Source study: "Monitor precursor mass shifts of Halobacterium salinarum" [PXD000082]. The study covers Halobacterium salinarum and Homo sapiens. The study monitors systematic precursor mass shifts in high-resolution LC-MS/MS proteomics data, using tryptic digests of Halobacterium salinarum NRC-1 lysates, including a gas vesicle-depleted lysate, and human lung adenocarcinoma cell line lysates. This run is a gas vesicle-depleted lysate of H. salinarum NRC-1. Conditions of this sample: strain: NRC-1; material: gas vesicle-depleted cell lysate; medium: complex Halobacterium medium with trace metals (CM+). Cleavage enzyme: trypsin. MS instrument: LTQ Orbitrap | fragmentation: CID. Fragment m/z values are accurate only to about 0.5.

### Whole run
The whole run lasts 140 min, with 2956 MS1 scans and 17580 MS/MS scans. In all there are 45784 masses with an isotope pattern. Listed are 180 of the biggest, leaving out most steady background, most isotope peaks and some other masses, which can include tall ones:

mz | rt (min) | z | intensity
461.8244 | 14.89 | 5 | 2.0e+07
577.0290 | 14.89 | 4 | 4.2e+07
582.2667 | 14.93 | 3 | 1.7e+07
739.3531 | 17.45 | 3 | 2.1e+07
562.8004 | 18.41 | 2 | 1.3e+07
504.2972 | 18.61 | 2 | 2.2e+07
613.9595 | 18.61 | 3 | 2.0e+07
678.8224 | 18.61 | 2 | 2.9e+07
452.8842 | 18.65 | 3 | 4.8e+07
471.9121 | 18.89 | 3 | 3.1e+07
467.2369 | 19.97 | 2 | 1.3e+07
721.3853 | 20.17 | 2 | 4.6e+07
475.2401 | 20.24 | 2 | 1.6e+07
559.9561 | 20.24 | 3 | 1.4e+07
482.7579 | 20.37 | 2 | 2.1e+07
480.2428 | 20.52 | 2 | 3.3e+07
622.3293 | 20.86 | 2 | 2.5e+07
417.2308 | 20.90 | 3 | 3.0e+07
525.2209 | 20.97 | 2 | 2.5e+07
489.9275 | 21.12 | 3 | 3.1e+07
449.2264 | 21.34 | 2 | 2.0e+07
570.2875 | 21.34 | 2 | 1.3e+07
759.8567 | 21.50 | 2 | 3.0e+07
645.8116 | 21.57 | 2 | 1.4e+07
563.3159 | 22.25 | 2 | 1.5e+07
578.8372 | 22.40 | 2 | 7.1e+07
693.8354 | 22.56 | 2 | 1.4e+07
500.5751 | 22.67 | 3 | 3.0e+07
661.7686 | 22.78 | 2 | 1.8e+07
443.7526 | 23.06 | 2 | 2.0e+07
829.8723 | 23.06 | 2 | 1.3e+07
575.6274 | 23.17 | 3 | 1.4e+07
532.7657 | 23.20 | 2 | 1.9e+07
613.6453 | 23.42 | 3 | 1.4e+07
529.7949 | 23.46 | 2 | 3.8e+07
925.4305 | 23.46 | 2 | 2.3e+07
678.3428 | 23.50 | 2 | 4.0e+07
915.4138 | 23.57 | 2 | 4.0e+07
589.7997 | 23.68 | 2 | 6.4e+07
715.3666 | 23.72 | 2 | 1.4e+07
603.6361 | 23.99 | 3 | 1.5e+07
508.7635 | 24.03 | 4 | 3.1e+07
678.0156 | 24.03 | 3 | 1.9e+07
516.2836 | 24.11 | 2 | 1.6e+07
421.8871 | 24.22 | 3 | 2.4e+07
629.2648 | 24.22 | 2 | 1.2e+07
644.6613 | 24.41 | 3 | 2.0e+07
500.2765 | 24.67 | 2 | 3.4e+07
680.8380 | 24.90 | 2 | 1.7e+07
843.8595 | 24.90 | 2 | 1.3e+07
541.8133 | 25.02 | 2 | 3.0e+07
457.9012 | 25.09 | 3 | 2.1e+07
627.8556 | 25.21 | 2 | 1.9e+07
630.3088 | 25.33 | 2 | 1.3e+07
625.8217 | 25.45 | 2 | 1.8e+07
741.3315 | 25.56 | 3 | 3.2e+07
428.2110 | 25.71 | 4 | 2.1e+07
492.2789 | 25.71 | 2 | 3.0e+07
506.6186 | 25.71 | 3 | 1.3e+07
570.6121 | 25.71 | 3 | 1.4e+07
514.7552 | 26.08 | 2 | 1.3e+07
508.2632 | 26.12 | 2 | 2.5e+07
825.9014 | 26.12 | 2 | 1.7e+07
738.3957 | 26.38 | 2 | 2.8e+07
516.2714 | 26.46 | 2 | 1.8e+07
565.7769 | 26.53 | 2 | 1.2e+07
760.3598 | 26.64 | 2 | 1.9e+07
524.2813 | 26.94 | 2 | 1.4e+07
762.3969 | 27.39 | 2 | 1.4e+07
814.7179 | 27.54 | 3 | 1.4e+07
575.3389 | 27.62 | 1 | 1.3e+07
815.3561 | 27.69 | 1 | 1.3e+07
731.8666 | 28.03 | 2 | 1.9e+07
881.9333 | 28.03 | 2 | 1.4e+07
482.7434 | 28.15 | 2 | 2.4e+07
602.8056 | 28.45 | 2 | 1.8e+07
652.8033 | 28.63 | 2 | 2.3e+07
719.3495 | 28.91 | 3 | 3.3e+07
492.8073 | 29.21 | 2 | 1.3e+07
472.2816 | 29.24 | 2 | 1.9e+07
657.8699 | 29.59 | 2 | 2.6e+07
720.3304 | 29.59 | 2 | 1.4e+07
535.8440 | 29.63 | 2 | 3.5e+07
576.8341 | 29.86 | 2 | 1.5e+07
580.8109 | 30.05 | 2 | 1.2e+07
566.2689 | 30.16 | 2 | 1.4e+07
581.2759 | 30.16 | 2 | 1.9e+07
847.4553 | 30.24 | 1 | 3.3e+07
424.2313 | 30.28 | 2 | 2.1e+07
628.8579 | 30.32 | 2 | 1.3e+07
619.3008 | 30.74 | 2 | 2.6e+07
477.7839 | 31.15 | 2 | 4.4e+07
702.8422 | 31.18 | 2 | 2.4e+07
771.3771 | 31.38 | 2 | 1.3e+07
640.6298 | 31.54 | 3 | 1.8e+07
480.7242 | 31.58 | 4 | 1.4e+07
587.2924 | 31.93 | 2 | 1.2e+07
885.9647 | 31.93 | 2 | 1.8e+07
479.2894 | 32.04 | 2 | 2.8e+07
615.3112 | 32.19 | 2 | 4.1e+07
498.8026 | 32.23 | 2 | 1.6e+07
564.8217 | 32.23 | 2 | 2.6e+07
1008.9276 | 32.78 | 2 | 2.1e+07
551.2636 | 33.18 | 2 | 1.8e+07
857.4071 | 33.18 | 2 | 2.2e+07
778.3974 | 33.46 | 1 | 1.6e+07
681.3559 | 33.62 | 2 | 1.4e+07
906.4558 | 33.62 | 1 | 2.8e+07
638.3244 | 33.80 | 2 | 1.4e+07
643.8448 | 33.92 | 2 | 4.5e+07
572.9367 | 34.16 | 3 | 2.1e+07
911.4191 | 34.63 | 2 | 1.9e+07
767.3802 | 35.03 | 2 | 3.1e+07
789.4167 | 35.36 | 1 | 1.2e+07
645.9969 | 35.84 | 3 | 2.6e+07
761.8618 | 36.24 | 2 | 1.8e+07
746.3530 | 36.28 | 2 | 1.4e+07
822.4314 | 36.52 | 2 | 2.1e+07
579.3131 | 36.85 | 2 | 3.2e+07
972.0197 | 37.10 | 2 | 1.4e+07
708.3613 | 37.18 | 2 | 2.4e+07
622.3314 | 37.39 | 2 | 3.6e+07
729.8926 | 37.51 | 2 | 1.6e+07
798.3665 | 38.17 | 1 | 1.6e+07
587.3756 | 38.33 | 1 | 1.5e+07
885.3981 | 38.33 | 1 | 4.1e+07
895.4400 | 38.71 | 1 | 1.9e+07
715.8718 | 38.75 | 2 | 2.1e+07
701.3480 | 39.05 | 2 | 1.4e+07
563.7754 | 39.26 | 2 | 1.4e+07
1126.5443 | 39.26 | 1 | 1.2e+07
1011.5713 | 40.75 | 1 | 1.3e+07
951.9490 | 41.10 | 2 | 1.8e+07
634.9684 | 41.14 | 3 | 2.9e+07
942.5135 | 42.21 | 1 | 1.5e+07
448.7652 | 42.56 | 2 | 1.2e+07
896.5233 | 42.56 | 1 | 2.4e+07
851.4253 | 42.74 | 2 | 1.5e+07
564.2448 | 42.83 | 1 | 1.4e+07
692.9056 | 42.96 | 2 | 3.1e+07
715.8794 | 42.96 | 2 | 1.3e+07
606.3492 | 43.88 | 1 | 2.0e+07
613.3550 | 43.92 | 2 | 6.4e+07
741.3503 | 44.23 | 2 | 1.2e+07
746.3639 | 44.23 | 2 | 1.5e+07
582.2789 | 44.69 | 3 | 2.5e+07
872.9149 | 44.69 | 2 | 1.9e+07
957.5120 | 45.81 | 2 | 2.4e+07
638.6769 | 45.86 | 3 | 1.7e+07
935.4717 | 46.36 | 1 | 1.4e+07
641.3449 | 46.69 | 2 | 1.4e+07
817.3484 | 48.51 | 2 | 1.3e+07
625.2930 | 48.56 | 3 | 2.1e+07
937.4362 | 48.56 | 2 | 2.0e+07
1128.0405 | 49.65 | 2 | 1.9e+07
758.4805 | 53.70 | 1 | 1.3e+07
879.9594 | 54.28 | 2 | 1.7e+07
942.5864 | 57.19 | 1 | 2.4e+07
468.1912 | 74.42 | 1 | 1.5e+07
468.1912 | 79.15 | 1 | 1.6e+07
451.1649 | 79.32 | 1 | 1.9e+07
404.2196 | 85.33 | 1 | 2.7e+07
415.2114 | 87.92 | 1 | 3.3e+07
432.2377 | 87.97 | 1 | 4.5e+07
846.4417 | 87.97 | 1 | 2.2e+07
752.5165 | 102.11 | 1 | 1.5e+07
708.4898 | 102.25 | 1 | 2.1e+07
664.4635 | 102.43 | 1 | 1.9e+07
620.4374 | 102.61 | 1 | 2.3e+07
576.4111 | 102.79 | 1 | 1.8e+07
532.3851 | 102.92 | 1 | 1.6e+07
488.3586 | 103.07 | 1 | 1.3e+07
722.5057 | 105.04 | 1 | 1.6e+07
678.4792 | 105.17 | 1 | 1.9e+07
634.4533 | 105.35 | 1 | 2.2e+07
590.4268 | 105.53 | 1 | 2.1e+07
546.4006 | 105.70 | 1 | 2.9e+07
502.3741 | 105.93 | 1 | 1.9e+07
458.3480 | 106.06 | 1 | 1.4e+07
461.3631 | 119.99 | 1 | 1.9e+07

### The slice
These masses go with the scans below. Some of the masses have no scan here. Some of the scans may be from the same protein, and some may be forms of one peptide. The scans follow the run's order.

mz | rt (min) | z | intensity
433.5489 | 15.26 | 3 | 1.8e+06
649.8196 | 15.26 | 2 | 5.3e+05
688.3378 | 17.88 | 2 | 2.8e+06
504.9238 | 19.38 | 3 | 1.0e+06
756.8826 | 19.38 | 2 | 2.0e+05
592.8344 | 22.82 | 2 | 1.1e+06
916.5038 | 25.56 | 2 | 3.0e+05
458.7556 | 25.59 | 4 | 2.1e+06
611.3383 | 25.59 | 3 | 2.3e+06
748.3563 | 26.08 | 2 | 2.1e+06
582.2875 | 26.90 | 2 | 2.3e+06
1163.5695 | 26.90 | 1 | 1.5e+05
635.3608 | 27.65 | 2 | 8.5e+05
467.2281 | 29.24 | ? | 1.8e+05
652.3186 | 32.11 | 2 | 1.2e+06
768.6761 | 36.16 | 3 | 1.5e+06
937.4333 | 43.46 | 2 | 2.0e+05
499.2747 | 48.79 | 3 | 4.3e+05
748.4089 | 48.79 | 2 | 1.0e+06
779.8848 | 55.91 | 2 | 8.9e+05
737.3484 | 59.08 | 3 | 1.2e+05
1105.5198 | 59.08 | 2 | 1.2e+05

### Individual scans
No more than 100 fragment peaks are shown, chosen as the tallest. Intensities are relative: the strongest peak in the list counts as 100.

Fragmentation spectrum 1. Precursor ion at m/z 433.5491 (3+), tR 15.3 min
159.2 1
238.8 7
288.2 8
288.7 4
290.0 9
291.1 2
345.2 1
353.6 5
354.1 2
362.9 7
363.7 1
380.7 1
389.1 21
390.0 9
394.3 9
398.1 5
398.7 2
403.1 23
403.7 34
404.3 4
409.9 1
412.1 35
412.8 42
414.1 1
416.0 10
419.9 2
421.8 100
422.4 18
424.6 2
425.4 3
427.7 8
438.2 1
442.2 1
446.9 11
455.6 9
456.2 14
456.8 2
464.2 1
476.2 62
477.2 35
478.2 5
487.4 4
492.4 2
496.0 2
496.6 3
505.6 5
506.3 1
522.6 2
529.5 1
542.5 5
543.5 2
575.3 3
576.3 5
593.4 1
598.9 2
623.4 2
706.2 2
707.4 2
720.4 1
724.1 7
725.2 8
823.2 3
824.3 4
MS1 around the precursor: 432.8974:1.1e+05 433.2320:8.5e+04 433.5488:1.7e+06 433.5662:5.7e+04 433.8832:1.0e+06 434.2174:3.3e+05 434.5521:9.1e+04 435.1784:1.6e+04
Matched peaks:
y2: 290.0
y3: 389.1
y4: 476.2
y5: 575.3
y5 2+: 288.2
b7: 724.1
b7 2+: 362.9
b8: 823.2
b8 2+: 412.1
b9 2+: 455.6
y11-H2O 2+: 576.3
b7-H2O 2+: 353.6
b8-H2O 2+: 403.1
b9-H2O 2+: 446.9
p-H2O 3+: 427.7
Sequence: EHGIDATVSVDR
Estimated probability: 0.65
Other contenders: none of these (confidence 0.35)
From: RNA 3'-terminal phosphate cyclase (rtcA, Q9HRE8), if the peptide is right

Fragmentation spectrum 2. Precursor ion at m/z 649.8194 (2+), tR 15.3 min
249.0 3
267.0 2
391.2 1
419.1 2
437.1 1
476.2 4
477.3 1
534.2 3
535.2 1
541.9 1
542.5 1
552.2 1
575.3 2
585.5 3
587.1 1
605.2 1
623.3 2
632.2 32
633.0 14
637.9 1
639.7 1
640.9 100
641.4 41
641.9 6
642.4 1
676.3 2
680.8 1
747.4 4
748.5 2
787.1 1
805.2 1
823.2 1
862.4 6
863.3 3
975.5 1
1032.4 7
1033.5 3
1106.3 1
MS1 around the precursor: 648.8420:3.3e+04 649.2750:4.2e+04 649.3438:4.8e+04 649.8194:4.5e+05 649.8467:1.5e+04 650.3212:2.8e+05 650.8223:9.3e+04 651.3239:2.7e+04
Matched peaks:
y4: 476.2
y5: 575.3
y7: 747.4
y8: 862.4
y10: 1032.4
y11 2+: 585.5
b2: 267.0
b2-H2O: 249.0
b5-H2O: 534.2
p-H2O 2+: 640.9
y4 isotope: 477.3
b5-H2O isotope: 535.2
y7 isotope: 748.5
y8 isotope: 863.3
y10 isotope: 1033.5
Sequence: EHGIDATVSVDR
Estimated probability: 0.99
From: RNA 3'-terminal phosphate cyclase (rtcA, Q9HRE8)

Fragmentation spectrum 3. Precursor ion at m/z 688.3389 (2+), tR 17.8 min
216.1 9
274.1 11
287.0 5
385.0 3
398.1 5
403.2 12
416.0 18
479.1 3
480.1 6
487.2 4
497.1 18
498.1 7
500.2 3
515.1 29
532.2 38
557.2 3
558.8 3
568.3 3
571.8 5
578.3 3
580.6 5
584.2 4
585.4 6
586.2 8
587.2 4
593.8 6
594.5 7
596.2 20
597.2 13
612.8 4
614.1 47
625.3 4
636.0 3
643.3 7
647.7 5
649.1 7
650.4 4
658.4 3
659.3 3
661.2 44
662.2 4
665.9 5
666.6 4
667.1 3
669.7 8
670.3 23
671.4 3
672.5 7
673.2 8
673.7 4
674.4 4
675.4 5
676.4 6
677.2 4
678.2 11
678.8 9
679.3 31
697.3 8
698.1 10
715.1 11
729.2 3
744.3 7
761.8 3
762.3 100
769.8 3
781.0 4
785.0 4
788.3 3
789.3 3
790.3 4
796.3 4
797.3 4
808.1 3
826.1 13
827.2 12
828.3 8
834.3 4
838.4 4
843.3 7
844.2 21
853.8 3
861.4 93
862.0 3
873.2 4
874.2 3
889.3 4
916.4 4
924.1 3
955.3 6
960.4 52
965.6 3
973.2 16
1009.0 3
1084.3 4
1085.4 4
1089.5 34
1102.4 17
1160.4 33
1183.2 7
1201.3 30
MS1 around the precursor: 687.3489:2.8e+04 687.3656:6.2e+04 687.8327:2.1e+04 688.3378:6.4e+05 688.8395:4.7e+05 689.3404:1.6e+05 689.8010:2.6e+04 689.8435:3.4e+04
Matched peaks:
y2: 274.1
y3: 403.2
y4: 532.2
y5: 661.2
y6: 762.3
y7: 861.4
y8: 960.4
y9: 1089.5
y10: 1160.4
b2: 216.1
b3: 287.0
b4: 416.0
b5: 515.1
b6: 614.1
b7: 715.1
b8: 844.2
b9: 973.2
b10: 1102.4
b11: 1201.3
y5-H2O: 643.3
y7-H2O: 843.3
b4-H2O: 398.1
b5-H2O: 497.1
b6-H2O: 596.2
b7-H2O: 697.3
b7-NH3: 698.1
b8-H2O: 826.1
b9-H2O: 955.3
b10-H2O: 1084.3
b10-NH3: 1085.4
a5: 487.2
a6: 586.2
p-H2O 2+: 679.3
y5 isotope: 662.2
Sequence: NTAEVVTEEEVR
Estimated probability: 0.99
From: Tyrosine--tRNA ligase (tyrS, Q9HN62)

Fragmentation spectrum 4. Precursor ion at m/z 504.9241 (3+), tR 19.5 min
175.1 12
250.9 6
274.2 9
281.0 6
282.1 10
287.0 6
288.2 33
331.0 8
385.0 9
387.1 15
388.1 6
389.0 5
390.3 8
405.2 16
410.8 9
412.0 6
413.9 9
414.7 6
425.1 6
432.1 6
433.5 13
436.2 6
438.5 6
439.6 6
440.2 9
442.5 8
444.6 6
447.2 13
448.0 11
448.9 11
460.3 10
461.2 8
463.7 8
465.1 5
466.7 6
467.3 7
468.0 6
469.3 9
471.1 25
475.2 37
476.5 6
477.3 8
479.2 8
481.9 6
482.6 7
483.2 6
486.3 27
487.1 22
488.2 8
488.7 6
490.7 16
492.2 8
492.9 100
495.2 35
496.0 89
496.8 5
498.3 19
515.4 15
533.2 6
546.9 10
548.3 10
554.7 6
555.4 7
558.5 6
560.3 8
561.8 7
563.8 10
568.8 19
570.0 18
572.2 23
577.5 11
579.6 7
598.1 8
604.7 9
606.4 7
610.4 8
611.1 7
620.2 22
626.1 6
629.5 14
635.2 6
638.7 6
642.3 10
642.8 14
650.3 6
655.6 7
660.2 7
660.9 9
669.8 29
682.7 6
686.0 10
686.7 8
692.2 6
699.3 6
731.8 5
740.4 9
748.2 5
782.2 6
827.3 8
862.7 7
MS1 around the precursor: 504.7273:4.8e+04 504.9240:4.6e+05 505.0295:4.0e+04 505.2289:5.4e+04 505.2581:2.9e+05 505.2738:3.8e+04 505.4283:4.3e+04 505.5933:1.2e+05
Matched peaks:
y1: 175.1
y2: 274.2
y4: 515.4
y5: 572.2
y6: 629.5
b7: 740.4
b8: 827.3
b10 2+: 471.1
b12 2+: 563.8
b13 2+: 620.2
b14 2+: 669.8
y4-NH3: 498.3
y3 or y8 2+: 387.1
Sequence: MHVLDGSSGGGQLVR
Estimated probability: 0.90
From: RNA 3'-terminal phosphate cyclase (rtcA, Q9HRE8)

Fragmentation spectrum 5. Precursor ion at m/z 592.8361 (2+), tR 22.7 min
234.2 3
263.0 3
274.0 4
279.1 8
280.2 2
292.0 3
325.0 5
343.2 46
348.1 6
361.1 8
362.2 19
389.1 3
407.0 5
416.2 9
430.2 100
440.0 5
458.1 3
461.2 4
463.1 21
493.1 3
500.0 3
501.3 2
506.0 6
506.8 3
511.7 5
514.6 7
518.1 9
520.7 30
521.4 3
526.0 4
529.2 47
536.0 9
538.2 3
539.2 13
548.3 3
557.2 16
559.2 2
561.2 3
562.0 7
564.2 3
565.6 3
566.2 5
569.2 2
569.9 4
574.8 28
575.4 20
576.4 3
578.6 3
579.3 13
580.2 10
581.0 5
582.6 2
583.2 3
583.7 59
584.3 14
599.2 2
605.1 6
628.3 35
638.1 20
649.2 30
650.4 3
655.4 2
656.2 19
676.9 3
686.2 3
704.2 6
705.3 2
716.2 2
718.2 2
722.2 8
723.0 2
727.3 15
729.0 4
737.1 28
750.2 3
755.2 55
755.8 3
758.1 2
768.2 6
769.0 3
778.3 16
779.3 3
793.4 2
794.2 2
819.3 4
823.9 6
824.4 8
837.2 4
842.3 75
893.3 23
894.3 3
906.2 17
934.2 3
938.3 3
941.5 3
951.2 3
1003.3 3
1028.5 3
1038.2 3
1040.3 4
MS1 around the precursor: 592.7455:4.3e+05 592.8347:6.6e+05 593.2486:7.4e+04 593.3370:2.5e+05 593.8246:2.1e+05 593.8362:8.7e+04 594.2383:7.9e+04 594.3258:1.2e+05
Matched peaks:
y4: 430.2
y5: 529.2
y6: 628.3
y7: 727.3
y8: 842.3
y9: 941.5
y10: 1028.5
b5: 458.1
b6: 557.2
b7: 656.2
b8: 755.2
b5-H2O: 440.0
b6-H2O: 539.2
b7-H2O: 638.1
y3 or b4: 343.2
p-H2O 2+: 583.7
Sequence: GVSVDVVVSPAR
Estimated probability: 0.99
From: HTH-type sugar sensing transcriptional regulator TrmB (trmB, Q9HPW0)

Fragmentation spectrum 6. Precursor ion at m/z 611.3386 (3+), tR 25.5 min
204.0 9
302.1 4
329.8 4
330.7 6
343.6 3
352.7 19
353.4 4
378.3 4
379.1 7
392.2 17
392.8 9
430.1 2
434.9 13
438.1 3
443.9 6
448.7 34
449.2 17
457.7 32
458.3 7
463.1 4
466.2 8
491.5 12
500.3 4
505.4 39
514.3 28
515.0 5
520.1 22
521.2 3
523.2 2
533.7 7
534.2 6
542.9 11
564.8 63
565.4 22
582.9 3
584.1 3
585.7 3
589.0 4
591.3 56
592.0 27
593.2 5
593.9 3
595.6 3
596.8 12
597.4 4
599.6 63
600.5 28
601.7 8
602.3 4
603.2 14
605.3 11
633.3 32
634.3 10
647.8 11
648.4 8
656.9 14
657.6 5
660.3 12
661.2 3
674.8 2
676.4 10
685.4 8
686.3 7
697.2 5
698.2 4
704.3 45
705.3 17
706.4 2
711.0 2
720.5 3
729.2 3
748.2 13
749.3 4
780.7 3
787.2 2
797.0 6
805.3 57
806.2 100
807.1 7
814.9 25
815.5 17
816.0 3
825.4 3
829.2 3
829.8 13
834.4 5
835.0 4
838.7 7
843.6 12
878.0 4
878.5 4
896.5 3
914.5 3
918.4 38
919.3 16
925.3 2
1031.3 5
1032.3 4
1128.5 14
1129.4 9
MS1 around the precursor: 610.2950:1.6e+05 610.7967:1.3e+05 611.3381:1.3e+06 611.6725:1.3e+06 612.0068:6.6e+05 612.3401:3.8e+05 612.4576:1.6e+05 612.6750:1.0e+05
Matched peaks:
y2: 204.0
y5: 463.1
y6: 520.1
y7: 633.3
y8: 748.2
y9: 805.3
y10: 918.4
y12: 1128.5
y12 2+: 564.8
b4: 466.2
b5: 603.2
b6: 704.3
b6 2+: 352.7
b8: 914.5
b8 2+: 457.7
b9 2+: 514.3
b10 2+: 542.9
b12 2+: 656.9
b13 2+: 685.4
b16 2+: 814.9
b17 2+: 843.6
b4-NH3: 449.2
b8-H2O: 896.5
b11-H2O 2+: 591.3
b12-H2O 2+: 647.8
b15 3+ or b9-H2O 2+: 505.4
b13-H2O 2+ or a6: 676.4
p-H2O 3+: 605.3
y6 isotope: 521.2
y7 isotope: 634.3
b6 isotope: 705.3
y8 isotope: 749.3
y10 isotope: 919.3
y12 isotope: 1129.4
Sequence: RPVLHTPIIGDLGSGDGK
Estimated probability: 0.99
From: Tyrosine--tRNA ligase (tyrS, Q9HN62)

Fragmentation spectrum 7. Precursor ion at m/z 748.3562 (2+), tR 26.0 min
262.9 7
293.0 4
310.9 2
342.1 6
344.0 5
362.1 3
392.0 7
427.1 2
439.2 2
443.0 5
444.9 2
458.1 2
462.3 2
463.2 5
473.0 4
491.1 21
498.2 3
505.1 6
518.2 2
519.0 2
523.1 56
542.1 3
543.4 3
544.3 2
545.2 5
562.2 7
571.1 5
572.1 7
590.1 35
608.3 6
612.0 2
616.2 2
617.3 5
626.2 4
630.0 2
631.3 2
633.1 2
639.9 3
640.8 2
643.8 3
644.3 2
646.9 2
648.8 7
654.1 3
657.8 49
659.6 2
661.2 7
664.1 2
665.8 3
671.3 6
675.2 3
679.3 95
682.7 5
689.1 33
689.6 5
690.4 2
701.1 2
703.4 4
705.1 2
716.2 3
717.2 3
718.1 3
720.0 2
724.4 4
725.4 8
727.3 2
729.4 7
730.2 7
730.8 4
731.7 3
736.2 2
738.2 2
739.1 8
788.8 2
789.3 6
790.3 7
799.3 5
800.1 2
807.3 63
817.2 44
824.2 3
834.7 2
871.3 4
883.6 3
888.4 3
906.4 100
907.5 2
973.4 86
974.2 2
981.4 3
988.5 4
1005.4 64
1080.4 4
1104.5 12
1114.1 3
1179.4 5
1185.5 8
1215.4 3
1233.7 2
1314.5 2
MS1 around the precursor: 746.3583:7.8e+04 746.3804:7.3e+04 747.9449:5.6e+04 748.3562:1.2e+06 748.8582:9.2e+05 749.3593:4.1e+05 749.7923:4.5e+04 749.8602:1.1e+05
Matched peaks:
y4: 523.1
y5: 679.3
y6: 807.3
y7: 906.4
y8: 1005.4
y9: 1104.5
y10 2+: 617.3
b2: 262.9
b3: 392.0
b4: 491.1
b5: 590.1
b6: 689.1
b7: 817.2
b8: 973.4
b10: 1185.5
b11: 1314.5
b11 2+: 657.8
y2-H2O: 293.0
y4-H2O: 505.1
y6-NH3: 790.3
y8-NH3: 988.5
b4-H2O: 473.0
b6-H2O: 671.3
b7-H2O: 799.3
a4: 463.2
a5: 562.2
p-H2O 2+: 739.1
y7 isotope: 907.5
b8 isotope: 974.2
Sequence: FDEVVVQRPDEY
Estimated probability: 0.99
From: Tyrosine--tRNA ligase (tyrS, Q9HN62)

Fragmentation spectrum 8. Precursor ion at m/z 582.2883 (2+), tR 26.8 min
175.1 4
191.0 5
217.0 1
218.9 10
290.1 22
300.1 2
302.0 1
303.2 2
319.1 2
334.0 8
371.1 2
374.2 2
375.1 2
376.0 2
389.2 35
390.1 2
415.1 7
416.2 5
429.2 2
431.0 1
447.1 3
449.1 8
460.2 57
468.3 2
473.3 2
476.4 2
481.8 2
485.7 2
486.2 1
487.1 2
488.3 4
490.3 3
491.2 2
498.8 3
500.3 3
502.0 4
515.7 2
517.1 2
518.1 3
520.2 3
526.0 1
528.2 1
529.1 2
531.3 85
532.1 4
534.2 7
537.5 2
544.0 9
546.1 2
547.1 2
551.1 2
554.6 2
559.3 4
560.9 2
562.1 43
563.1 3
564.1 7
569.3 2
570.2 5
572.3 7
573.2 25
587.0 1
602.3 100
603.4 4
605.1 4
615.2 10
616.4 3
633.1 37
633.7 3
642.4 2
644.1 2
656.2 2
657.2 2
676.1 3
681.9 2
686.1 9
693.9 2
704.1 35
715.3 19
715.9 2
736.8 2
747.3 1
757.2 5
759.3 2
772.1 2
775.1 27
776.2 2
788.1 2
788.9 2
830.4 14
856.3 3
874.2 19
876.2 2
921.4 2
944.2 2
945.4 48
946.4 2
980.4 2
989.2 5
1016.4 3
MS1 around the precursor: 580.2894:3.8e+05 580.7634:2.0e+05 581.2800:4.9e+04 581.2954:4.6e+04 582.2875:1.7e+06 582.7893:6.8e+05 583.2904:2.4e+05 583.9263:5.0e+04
Matched peaks:
y1: 175.1
y2: 290.1
y3: 389.2
y4: 460.2
y5: 531.3
y6: 602.3
y7: 715.3
y8: 830.4
y9: 945.4
y10: 1016.4
b2: 218.9
b3: 334.0
b4: 449.1
b5: 562.1
b6: 633.1
b7: 704.1
b8: 775.1
b9: 874.2
b10: 989.2
y3-H2O: 371.1
b5-H2O: 544.0
b6-H2O: 615.2
b7-H2O: 686.1
b8-H2O: 757.2
b9-H2O: 856.3
a2: 191.0
p-H2O 2+: 573.2
y3 isotope: 390.1
y5 isotope: 532.1
b5 isotope: 563.1
y6 isotope: 603.4
b6-H2O isotope: 616.4
b8 isotope: 776.2
y9 isotope: 946.4
Sequence: FADDLAAAVDR
Estimated probability: 0.99
From: HTH-type sugar sensing transcriptional regulator TrmB (trmB, Q9HPW0)

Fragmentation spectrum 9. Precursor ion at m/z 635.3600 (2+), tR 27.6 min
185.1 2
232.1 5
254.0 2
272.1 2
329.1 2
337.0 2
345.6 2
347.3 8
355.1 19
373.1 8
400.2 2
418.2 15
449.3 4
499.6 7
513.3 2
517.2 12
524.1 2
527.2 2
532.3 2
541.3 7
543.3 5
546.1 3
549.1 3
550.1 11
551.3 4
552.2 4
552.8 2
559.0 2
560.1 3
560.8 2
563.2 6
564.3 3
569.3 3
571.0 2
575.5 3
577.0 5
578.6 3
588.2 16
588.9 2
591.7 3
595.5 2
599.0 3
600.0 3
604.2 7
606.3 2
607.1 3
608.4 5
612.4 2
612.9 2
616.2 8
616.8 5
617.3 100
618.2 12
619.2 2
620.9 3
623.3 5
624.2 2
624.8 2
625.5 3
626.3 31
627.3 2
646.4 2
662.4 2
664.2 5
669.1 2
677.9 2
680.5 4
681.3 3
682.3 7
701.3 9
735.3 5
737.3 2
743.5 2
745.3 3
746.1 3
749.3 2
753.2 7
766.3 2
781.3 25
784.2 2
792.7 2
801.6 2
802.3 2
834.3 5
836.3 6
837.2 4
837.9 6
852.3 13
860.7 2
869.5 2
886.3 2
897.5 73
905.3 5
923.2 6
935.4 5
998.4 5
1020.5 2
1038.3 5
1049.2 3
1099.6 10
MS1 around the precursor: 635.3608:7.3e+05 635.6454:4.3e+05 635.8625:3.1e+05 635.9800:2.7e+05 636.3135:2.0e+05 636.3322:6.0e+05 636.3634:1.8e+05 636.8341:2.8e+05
Matched peaks:
y2: 232.1
y3: 347.3
y4: 418.2
y5: 517.2
y6: 588.2
y7: 701.3
y9: 897.5
y11: 1099.6
y11 2+: 550.1
b4: 373.1
b6: 569.3
b7: 682.3
b9: 852.3
y3-H2O: 329.1
b3-H2O: 254.0
b4-H2O: 355.1
b7-H2O: 664.2
b8-H2O: 735.3
p-H2O 2+: 626.3
Sequence: GITTPVIAVADGR
Estimated probability: 0.99
From: HTH-type sugar sensing transcriptional regulator TrmB (trmB, Q9HPW0)

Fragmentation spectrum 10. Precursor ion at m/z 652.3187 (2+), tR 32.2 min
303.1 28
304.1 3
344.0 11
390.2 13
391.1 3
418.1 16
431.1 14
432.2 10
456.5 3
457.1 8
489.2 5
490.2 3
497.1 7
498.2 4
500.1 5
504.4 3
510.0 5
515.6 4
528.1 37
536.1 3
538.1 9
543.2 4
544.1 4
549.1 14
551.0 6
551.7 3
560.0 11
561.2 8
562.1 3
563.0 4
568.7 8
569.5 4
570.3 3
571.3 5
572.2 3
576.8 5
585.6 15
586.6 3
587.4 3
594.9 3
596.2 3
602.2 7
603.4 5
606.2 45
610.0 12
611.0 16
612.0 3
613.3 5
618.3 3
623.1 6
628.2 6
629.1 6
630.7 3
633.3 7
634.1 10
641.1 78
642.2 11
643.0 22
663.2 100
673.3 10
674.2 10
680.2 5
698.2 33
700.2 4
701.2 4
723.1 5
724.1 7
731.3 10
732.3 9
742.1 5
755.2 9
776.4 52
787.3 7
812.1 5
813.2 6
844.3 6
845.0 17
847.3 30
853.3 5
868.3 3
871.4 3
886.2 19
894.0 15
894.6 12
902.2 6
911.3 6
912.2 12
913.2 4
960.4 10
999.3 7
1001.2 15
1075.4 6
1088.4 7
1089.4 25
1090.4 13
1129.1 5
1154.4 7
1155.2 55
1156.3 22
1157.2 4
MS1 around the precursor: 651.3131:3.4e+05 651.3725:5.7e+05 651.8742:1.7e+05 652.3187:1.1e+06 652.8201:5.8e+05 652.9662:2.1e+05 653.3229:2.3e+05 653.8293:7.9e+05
Matched peaks:
y2: 303.1
y3: 418.1
y4: 549.1
y5: 606.2
y6: 663.2
y7: 776.4
y8: 847.3
y9: 960.4
y10: 1075.4
y10 2+: 538.1
b3: 344.0
b4: 457.1
b5: 528.1
b6: 641.1
b7: 698.2
b8: 755.2
b9: 886.2
b10: 1001.2
b7-H2O: 680.2
b9-H2O: 868.3
a5: 500.1
p-H2O 2+: 643.0
b6 isotope: 642.2
Sequence: DLDLAIGGMDQR
Estimated probability: 0.99
From: Tyrosine--tRNA ligase (tyrS, Q9HN62)

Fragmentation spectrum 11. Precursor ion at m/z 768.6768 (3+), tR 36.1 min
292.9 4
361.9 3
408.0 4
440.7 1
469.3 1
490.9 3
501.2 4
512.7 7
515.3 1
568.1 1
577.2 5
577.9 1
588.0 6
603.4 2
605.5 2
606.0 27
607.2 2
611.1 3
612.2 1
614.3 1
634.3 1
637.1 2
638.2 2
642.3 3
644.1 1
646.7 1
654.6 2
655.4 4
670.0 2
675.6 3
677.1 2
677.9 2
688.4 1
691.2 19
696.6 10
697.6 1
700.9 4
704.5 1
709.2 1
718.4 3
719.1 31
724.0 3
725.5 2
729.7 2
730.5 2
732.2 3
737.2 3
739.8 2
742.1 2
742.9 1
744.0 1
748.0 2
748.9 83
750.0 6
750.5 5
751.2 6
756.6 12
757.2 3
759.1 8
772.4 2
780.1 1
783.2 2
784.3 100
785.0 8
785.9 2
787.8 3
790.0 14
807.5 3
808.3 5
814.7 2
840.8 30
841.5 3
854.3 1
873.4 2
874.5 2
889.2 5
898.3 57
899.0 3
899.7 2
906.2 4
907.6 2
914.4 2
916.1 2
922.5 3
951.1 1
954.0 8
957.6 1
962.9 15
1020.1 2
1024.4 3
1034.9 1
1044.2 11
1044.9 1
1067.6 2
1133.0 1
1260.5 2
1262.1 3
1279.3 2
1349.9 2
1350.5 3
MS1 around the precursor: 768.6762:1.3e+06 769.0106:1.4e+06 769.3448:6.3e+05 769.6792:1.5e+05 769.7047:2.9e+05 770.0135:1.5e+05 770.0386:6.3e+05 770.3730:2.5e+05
Matched peaks:
y5: 501.2
y7: 751.2
y10: 1024.4
y10 2+: 512.7
y11 2+: 577.2
y13 2+: 691.2
y14 2+: 748.9
y15 2+: 784.3
y16 2+: 840.8
y17 2+: 898.3
y18 2+: 962.9
y19 3+: 696.6
b6: 737.2
b7: 808.3
b5-H2O: 606.0
b6-H2O: 719.1
b19 2+ or y19 2+: 1044.2
b5-H2O isotope: 607.2
Sequence: ESYEDLADDLESGELHPADAK
Estimated probability: 0.99
From: Tyrosine--tRNA ligase (tyrS, Q9HN62)

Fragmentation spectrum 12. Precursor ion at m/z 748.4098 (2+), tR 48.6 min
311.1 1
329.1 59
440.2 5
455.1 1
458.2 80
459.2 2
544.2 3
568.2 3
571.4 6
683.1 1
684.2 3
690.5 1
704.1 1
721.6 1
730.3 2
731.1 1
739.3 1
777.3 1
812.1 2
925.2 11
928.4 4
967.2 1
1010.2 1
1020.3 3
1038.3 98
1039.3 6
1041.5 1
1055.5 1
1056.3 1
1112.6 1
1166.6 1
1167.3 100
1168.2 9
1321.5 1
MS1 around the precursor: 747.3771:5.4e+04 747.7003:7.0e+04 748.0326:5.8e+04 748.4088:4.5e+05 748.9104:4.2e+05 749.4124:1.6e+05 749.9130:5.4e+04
Matched peaks:
y3: 329.1
y4: 458.2
y5: 571.4
y8: 928.4
b7: 568.2
b10: 925.2
b11: 1038.3
b12: 1167.3
b14: 1321.5
y4-H2O: 440.2
b11-H2O: 1020.3
y4 isotope: 459.2
b11 isotope: 1039.3
b12 isotope: 1168.2
Sequence: GALAAALDELIEPGR
Estimated probability: 0.99
From: Tyrosine--tRNA ligase (tyrS, Q9HN62)

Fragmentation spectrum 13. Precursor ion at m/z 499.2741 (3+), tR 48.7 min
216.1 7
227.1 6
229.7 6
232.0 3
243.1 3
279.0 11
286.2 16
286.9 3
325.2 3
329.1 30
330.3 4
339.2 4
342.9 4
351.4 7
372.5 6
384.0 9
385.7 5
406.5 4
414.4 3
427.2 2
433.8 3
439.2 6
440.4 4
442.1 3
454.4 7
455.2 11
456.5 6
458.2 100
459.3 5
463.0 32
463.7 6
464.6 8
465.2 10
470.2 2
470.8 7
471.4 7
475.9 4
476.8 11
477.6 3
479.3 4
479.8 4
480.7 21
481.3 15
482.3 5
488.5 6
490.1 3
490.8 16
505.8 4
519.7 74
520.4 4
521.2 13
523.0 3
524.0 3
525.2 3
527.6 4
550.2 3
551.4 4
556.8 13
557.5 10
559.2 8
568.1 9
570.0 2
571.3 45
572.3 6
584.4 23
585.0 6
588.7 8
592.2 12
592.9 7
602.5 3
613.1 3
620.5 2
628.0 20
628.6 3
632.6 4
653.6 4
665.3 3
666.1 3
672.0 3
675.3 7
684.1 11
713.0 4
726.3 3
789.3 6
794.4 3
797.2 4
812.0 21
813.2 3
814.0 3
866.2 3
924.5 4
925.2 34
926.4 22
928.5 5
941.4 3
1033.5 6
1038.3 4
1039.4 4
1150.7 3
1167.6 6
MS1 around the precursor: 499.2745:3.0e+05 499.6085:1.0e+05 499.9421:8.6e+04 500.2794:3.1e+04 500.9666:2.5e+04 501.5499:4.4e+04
Same neutral mass as scan 12, in a different charge state and at about the same time. The peaks in common include that scan's b7, b10, b11, b12, y3, y4 and y5.
Matched peaks:
y2: 232.0
y3: 329.1
y4: 458.2
y5: 571.3
y5 2+: 286.2
y8 2+: 464.6
y9 2+: 521.2
y10 2+: 556.8
y11 2+: 592.2
y12 2+: 628.0
b5: 384.0
b6: 455.2
b7: 568.1
b9: 812.0
b10: 925.2
b10 2+: 463.0
b11: 1038.3
b11 2+: 519.7
b12: 1167.6
b12 2+: 584.4
y6 or y13 2+: 684.1
y4 isotope: 459.3
y5 isotope: 572.3
b10 isotope: 926.4
Sequence: GALAAALDELIEPGR
Estimated probability: 0.99
From: Tyrosine--tRNA ligase (tyrS, Q9HN62)

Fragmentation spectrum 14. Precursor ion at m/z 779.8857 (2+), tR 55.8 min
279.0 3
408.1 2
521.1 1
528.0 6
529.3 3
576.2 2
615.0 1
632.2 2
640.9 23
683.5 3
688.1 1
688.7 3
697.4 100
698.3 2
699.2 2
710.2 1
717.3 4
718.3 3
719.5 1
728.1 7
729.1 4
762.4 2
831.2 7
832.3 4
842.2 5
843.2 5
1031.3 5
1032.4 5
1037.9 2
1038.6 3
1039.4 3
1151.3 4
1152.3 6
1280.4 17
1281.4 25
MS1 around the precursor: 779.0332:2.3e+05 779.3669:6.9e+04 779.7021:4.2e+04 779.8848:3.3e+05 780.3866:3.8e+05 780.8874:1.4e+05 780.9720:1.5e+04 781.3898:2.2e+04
Matched peaks:
y2: 279.0
y3: 408.1
y4: 521.1
y6: 717.3
y7: 831.2
y9: 1031.3
b5: 528.0
b7: 728.1
b8: 842.2
b11: 1151.3
b12: 1280.4
b7-H2O: 710.2
b7 isotope: 729.1
y7 isotope: 832.3
Sequence: DPEGETVNPVLELF
Estimated probability: 0.90
From: Tyrosine--tRNA ligase (tyrS, Q9HN62)

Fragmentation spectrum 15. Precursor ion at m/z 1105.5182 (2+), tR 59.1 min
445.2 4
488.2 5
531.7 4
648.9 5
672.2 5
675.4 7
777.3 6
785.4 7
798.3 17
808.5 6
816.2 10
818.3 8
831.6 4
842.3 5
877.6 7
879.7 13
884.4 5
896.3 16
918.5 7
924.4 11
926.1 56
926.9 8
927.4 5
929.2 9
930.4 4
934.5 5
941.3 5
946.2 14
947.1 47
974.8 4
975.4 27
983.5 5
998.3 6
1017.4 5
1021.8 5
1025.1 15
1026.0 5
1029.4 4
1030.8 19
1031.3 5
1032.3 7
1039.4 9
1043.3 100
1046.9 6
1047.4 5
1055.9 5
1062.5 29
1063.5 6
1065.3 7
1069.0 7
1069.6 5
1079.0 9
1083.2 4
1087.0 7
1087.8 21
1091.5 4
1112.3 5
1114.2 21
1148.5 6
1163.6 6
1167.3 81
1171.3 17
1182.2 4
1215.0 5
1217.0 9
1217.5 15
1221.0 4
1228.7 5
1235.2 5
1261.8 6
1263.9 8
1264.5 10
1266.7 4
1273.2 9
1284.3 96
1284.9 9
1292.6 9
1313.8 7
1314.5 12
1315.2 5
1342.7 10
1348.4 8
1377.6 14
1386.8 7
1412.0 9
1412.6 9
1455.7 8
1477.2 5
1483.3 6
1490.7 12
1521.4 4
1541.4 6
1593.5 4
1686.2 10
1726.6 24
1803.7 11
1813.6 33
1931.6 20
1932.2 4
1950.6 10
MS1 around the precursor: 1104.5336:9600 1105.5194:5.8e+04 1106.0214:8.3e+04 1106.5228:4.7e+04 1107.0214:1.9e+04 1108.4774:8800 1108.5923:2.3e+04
Matched peaks:
y6: 798.3
y7: 926.1
y8: 1039.4
y10: 1167.3
y11: 1314.5
y15: 1726.6
y16: 1813.6
b9: 896.3
b10: 1043.3
b11: 1114.2
b12: 1171.3
b13: 1284.3
b14: 1412.6
b17: 1803.7
b18: 1931.6
b10-H2O: 1025.1
b10-H2O isotope: 1026.0
Sequence: IVALSPEDAFAGLQEDFQEM
Estimated probability: 0.99
From: HTH-type sugar sensing transcriptional regulator TrmB (trmB, Q9HPW0)

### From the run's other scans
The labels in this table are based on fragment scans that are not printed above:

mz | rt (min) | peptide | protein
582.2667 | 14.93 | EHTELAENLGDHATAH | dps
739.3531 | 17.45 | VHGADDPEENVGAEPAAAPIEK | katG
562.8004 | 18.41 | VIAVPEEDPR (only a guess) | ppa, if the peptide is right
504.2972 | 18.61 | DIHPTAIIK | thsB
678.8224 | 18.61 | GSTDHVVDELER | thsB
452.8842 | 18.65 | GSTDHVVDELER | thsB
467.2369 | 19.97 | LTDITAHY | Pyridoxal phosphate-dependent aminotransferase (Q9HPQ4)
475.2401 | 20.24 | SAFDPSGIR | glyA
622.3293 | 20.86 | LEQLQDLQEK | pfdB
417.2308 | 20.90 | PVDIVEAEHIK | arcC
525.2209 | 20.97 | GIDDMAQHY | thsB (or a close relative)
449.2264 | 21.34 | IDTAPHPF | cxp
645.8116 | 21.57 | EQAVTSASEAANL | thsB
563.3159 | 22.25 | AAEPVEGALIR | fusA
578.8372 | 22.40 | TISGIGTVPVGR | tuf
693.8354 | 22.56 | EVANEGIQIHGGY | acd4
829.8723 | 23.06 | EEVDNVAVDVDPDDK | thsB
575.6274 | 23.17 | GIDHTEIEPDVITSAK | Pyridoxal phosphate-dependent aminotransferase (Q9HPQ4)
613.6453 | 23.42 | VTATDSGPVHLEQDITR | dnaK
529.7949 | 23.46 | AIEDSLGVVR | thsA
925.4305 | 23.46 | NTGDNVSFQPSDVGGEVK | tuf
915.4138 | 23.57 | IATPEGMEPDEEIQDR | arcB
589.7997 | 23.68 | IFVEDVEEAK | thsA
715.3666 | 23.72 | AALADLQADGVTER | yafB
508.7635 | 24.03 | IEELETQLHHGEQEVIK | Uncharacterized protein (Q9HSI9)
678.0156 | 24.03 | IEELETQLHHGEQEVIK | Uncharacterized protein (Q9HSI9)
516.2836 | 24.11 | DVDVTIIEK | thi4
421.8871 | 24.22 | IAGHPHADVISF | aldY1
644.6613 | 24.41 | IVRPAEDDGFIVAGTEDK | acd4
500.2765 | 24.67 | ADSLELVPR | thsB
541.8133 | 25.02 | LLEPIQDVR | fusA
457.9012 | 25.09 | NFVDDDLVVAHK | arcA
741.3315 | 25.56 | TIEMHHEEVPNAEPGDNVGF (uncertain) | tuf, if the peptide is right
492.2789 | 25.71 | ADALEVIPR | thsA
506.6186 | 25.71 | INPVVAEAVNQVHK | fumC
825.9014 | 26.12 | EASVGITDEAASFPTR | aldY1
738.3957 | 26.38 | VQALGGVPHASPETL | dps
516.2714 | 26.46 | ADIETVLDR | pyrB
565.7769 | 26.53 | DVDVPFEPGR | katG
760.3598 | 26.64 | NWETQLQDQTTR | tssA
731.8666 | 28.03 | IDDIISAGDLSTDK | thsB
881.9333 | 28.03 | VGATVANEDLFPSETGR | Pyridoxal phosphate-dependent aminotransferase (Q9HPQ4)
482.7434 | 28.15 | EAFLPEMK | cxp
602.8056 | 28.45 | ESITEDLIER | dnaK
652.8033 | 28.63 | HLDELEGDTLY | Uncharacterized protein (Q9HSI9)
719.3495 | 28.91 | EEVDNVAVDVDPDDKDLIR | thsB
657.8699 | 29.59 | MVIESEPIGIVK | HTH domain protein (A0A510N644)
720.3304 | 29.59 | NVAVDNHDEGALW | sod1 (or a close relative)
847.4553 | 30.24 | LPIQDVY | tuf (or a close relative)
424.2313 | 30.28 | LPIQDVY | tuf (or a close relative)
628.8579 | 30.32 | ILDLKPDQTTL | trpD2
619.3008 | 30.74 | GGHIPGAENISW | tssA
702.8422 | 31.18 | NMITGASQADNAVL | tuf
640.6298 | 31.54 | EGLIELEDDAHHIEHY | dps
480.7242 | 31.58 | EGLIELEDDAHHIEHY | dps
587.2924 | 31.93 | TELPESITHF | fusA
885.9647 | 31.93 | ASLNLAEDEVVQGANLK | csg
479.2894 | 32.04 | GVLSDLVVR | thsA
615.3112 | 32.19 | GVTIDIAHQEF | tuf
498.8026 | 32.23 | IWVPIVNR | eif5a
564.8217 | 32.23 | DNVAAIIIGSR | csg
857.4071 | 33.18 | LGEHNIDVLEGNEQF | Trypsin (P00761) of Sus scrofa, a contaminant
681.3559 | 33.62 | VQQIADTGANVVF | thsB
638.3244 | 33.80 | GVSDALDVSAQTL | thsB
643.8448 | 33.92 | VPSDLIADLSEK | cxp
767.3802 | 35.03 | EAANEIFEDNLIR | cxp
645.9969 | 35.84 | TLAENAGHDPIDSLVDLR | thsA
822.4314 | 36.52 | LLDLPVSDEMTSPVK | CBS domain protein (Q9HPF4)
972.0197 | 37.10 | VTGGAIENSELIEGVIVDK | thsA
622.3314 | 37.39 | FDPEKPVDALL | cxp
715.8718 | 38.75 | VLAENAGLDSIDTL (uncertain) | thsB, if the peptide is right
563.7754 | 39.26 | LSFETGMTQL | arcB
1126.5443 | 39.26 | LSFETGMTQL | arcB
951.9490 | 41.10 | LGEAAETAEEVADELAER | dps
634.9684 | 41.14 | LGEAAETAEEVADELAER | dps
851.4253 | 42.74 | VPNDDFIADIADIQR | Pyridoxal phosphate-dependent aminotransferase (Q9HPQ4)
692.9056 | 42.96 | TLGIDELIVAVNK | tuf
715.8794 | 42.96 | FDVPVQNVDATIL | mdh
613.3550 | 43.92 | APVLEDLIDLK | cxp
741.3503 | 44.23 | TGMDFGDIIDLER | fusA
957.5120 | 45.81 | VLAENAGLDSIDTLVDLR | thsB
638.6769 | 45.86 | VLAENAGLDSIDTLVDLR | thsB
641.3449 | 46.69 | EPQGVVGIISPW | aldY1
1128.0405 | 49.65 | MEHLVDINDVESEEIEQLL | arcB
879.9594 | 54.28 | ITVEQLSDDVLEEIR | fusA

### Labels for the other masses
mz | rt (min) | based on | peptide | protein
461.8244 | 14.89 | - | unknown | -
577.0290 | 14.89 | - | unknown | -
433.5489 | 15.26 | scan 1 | EHGIDATVSVDR (uncertain) | rtcA, if the peptide is right
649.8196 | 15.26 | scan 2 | EHGIDATVSVDR | rtcA
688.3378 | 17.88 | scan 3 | NTAEVVTEEEVR | tyrS
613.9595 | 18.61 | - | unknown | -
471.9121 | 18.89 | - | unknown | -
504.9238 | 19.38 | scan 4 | MHVLDGSSGGGQLVR | rtcA
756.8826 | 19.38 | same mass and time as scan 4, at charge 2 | MHVLDGSSGGGQLVR | rtcA
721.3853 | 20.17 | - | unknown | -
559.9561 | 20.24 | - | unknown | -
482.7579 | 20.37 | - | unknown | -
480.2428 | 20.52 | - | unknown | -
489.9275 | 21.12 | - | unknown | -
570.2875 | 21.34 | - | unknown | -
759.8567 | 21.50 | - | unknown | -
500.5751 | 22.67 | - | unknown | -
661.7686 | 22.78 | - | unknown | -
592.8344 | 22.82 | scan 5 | GVSVDVVVSPAR | trmB
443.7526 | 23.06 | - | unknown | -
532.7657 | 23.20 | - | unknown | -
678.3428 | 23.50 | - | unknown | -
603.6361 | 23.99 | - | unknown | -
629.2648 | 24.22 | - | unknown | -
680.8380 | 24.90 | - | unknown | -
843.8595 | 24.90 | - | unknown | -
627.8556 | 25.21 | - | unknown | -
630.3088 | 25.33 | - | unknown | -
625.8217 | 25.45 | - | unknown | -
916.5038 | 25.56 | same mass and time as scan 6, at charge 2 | RPVLHTPIIGDLGSGDGK | tyrS
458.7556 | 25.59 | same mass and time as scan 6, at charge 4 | RPVLHTPIIGDLGSGDGK | tyrS
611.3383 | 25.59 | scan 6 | RPVLHTPIIGDLGSGDGK | tyrS
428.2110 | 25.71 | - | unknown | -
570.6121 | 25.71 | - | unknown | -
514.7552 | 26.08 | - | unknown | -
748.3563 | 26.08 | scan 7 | FDEVVVQRPDEY | tyrS
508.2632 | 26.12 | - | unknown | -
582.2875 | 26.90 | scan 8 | FADDLAAAVDR | trmB
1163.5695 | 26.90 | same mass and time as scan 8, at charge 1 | FADDLAAAVDR | trmB
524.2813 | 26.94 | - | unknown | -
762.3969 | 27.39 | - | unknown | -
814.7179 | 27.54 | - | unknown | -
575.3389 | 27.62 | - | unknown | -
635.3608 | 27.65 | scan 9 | GITTPVIAVADGR | trmB
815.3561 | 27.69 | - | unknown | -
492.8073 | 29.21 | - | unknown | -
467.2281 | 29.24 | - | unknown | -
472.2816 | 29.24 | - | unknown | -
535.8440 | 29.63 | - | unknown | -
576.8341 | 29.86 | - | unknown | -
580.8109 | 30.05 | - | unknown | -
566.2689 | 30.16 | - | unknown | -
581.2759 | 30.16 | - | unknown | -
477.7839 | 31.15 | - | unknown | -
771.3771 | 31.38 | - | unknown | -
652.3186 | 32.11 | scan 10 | DLDLAIGGMDQR | tyrS
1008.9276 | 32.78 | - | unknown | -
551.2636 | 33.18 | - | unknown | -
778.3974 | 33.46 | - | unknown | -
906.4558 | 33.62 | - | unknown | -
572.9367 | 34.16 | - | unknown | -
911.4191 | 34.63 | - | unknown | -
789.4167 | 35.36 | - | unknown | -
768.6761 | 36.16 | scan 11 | ESYEDLADDLESGELHPADAK | tyrS
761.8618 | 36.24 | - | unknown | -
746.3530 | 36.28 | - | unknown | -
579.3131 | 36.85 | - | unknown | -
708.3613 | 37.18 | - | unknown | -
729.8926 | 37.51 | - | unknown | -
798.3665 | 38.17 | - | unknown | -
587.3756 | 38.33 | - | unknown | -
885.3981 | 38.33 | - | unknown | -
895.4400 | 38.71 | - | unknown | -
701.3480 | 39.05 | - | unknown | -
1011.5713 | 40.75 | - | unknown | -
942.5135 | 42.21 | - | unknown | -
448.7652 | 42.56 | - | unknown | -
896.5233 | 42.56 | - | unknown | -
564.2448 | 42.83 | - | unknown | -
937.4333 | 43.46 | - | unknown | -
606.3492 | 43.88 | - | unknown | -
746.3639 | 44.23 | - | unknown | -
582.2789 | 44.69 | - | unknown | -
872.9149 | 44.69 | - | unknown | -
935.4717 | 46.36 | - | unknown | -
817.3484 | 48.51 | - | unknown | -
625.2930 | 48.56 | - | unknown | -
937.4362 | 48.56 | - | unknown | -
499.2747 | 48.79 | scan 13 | GALAAALDELIEPGR | tyrS
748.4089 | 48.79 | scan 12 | GALAAALDELIEPGR | tyrS
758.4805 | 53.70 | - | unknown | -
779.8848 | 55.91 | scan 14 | DPEGETVNPVLELF | tyrS
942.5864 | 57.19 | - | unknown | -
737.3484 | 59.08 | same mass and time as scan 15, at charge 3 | IVALSPEDAFAGLQEDFQEM | trmB
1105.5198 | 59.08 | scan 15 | IVALSPEDAFAGLQEDFQEM | trmB
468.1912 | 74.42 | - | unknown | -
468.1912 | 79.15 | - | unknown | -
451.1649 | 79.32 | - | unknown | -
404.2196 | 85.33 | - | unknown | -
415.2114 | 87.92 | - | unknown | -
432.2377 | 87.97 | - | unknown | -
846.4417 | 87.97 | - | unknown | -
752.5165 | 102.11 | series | likely an ethoxylated polymer, in a series 44.026 Da apart in neutral mass | -
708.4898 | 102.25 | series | likely an ethoxylated polymer, in a series 44.026 Da apart in neutral mass | -
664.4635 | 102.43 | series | likely an ethoxylated polymer, in a series 44.026 Da apart in neutral mass | -
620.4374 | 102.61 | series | likely an ethoxylated polymer, in a series 44.026 Da apart in neutral mass | -
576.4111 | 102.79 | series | likely an ethoxylated polymer, in a series 44.026 Da apart in neutral mass | -
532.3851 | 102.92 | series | likely an ethoxylated polymer, in a series 44.026 Da apart in neutral mass | -
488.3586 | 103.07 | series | likely an ethoxylated polymer, in a series 44.026 Da apart in neutral mass | -
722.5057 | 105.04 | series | likely an ethoxylated polymer, in a series 44.026 Da apart in neutral mass | -
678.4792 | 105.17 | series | likely an ethoxylated polymer, in a series 44.026 Da apart in neutral mass | -
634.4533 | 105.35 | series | likely an ethoxylated polymer, in a series 44.026 Da apart in neutral mass | -
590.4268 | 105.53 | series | likely an ethoxylated polymer, in a series 44.026 Da apart in neutral mass | -
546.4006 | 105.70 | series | likely an ethoxylated polymer, in a series 44.026 Da apart in neutral mass | -
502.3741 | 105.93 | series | likely an ethoxylated polymer, in a series 44.026 Da apart in neutral mass | -
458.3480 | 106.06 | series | likely an ethoxylated polymer, in a series 44.026 Da apart in neutral mass | -
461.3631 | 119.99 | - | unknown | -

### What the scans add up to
- Scans 2 and 4: 2 peptides of RNA 3'-terminal phosphate cyclase (rtcA, Q9HRE8). These scans cover residues 1-15 and 151-162 of its 339 residues. Scan 1 may belong here too.
- Scans 3, 6, 7, 10, 11, 12, 13 and 14: 7 peptides of Tyrosine--tRNA ligase (tyrS, Q9HN62). These scans cover residues 10-21, 166-177, 195-212, 244-257, 265-276 and 283-318 of its 327 residues.
- Scans 5, 8, 9 and 15: 4 peptides of HTH-type sugar sensing transcriptional regulator TrmB (trmB, Q9HPW0). These scans cover residues 75-94, 148-170 and 192-204 of its 352 residues.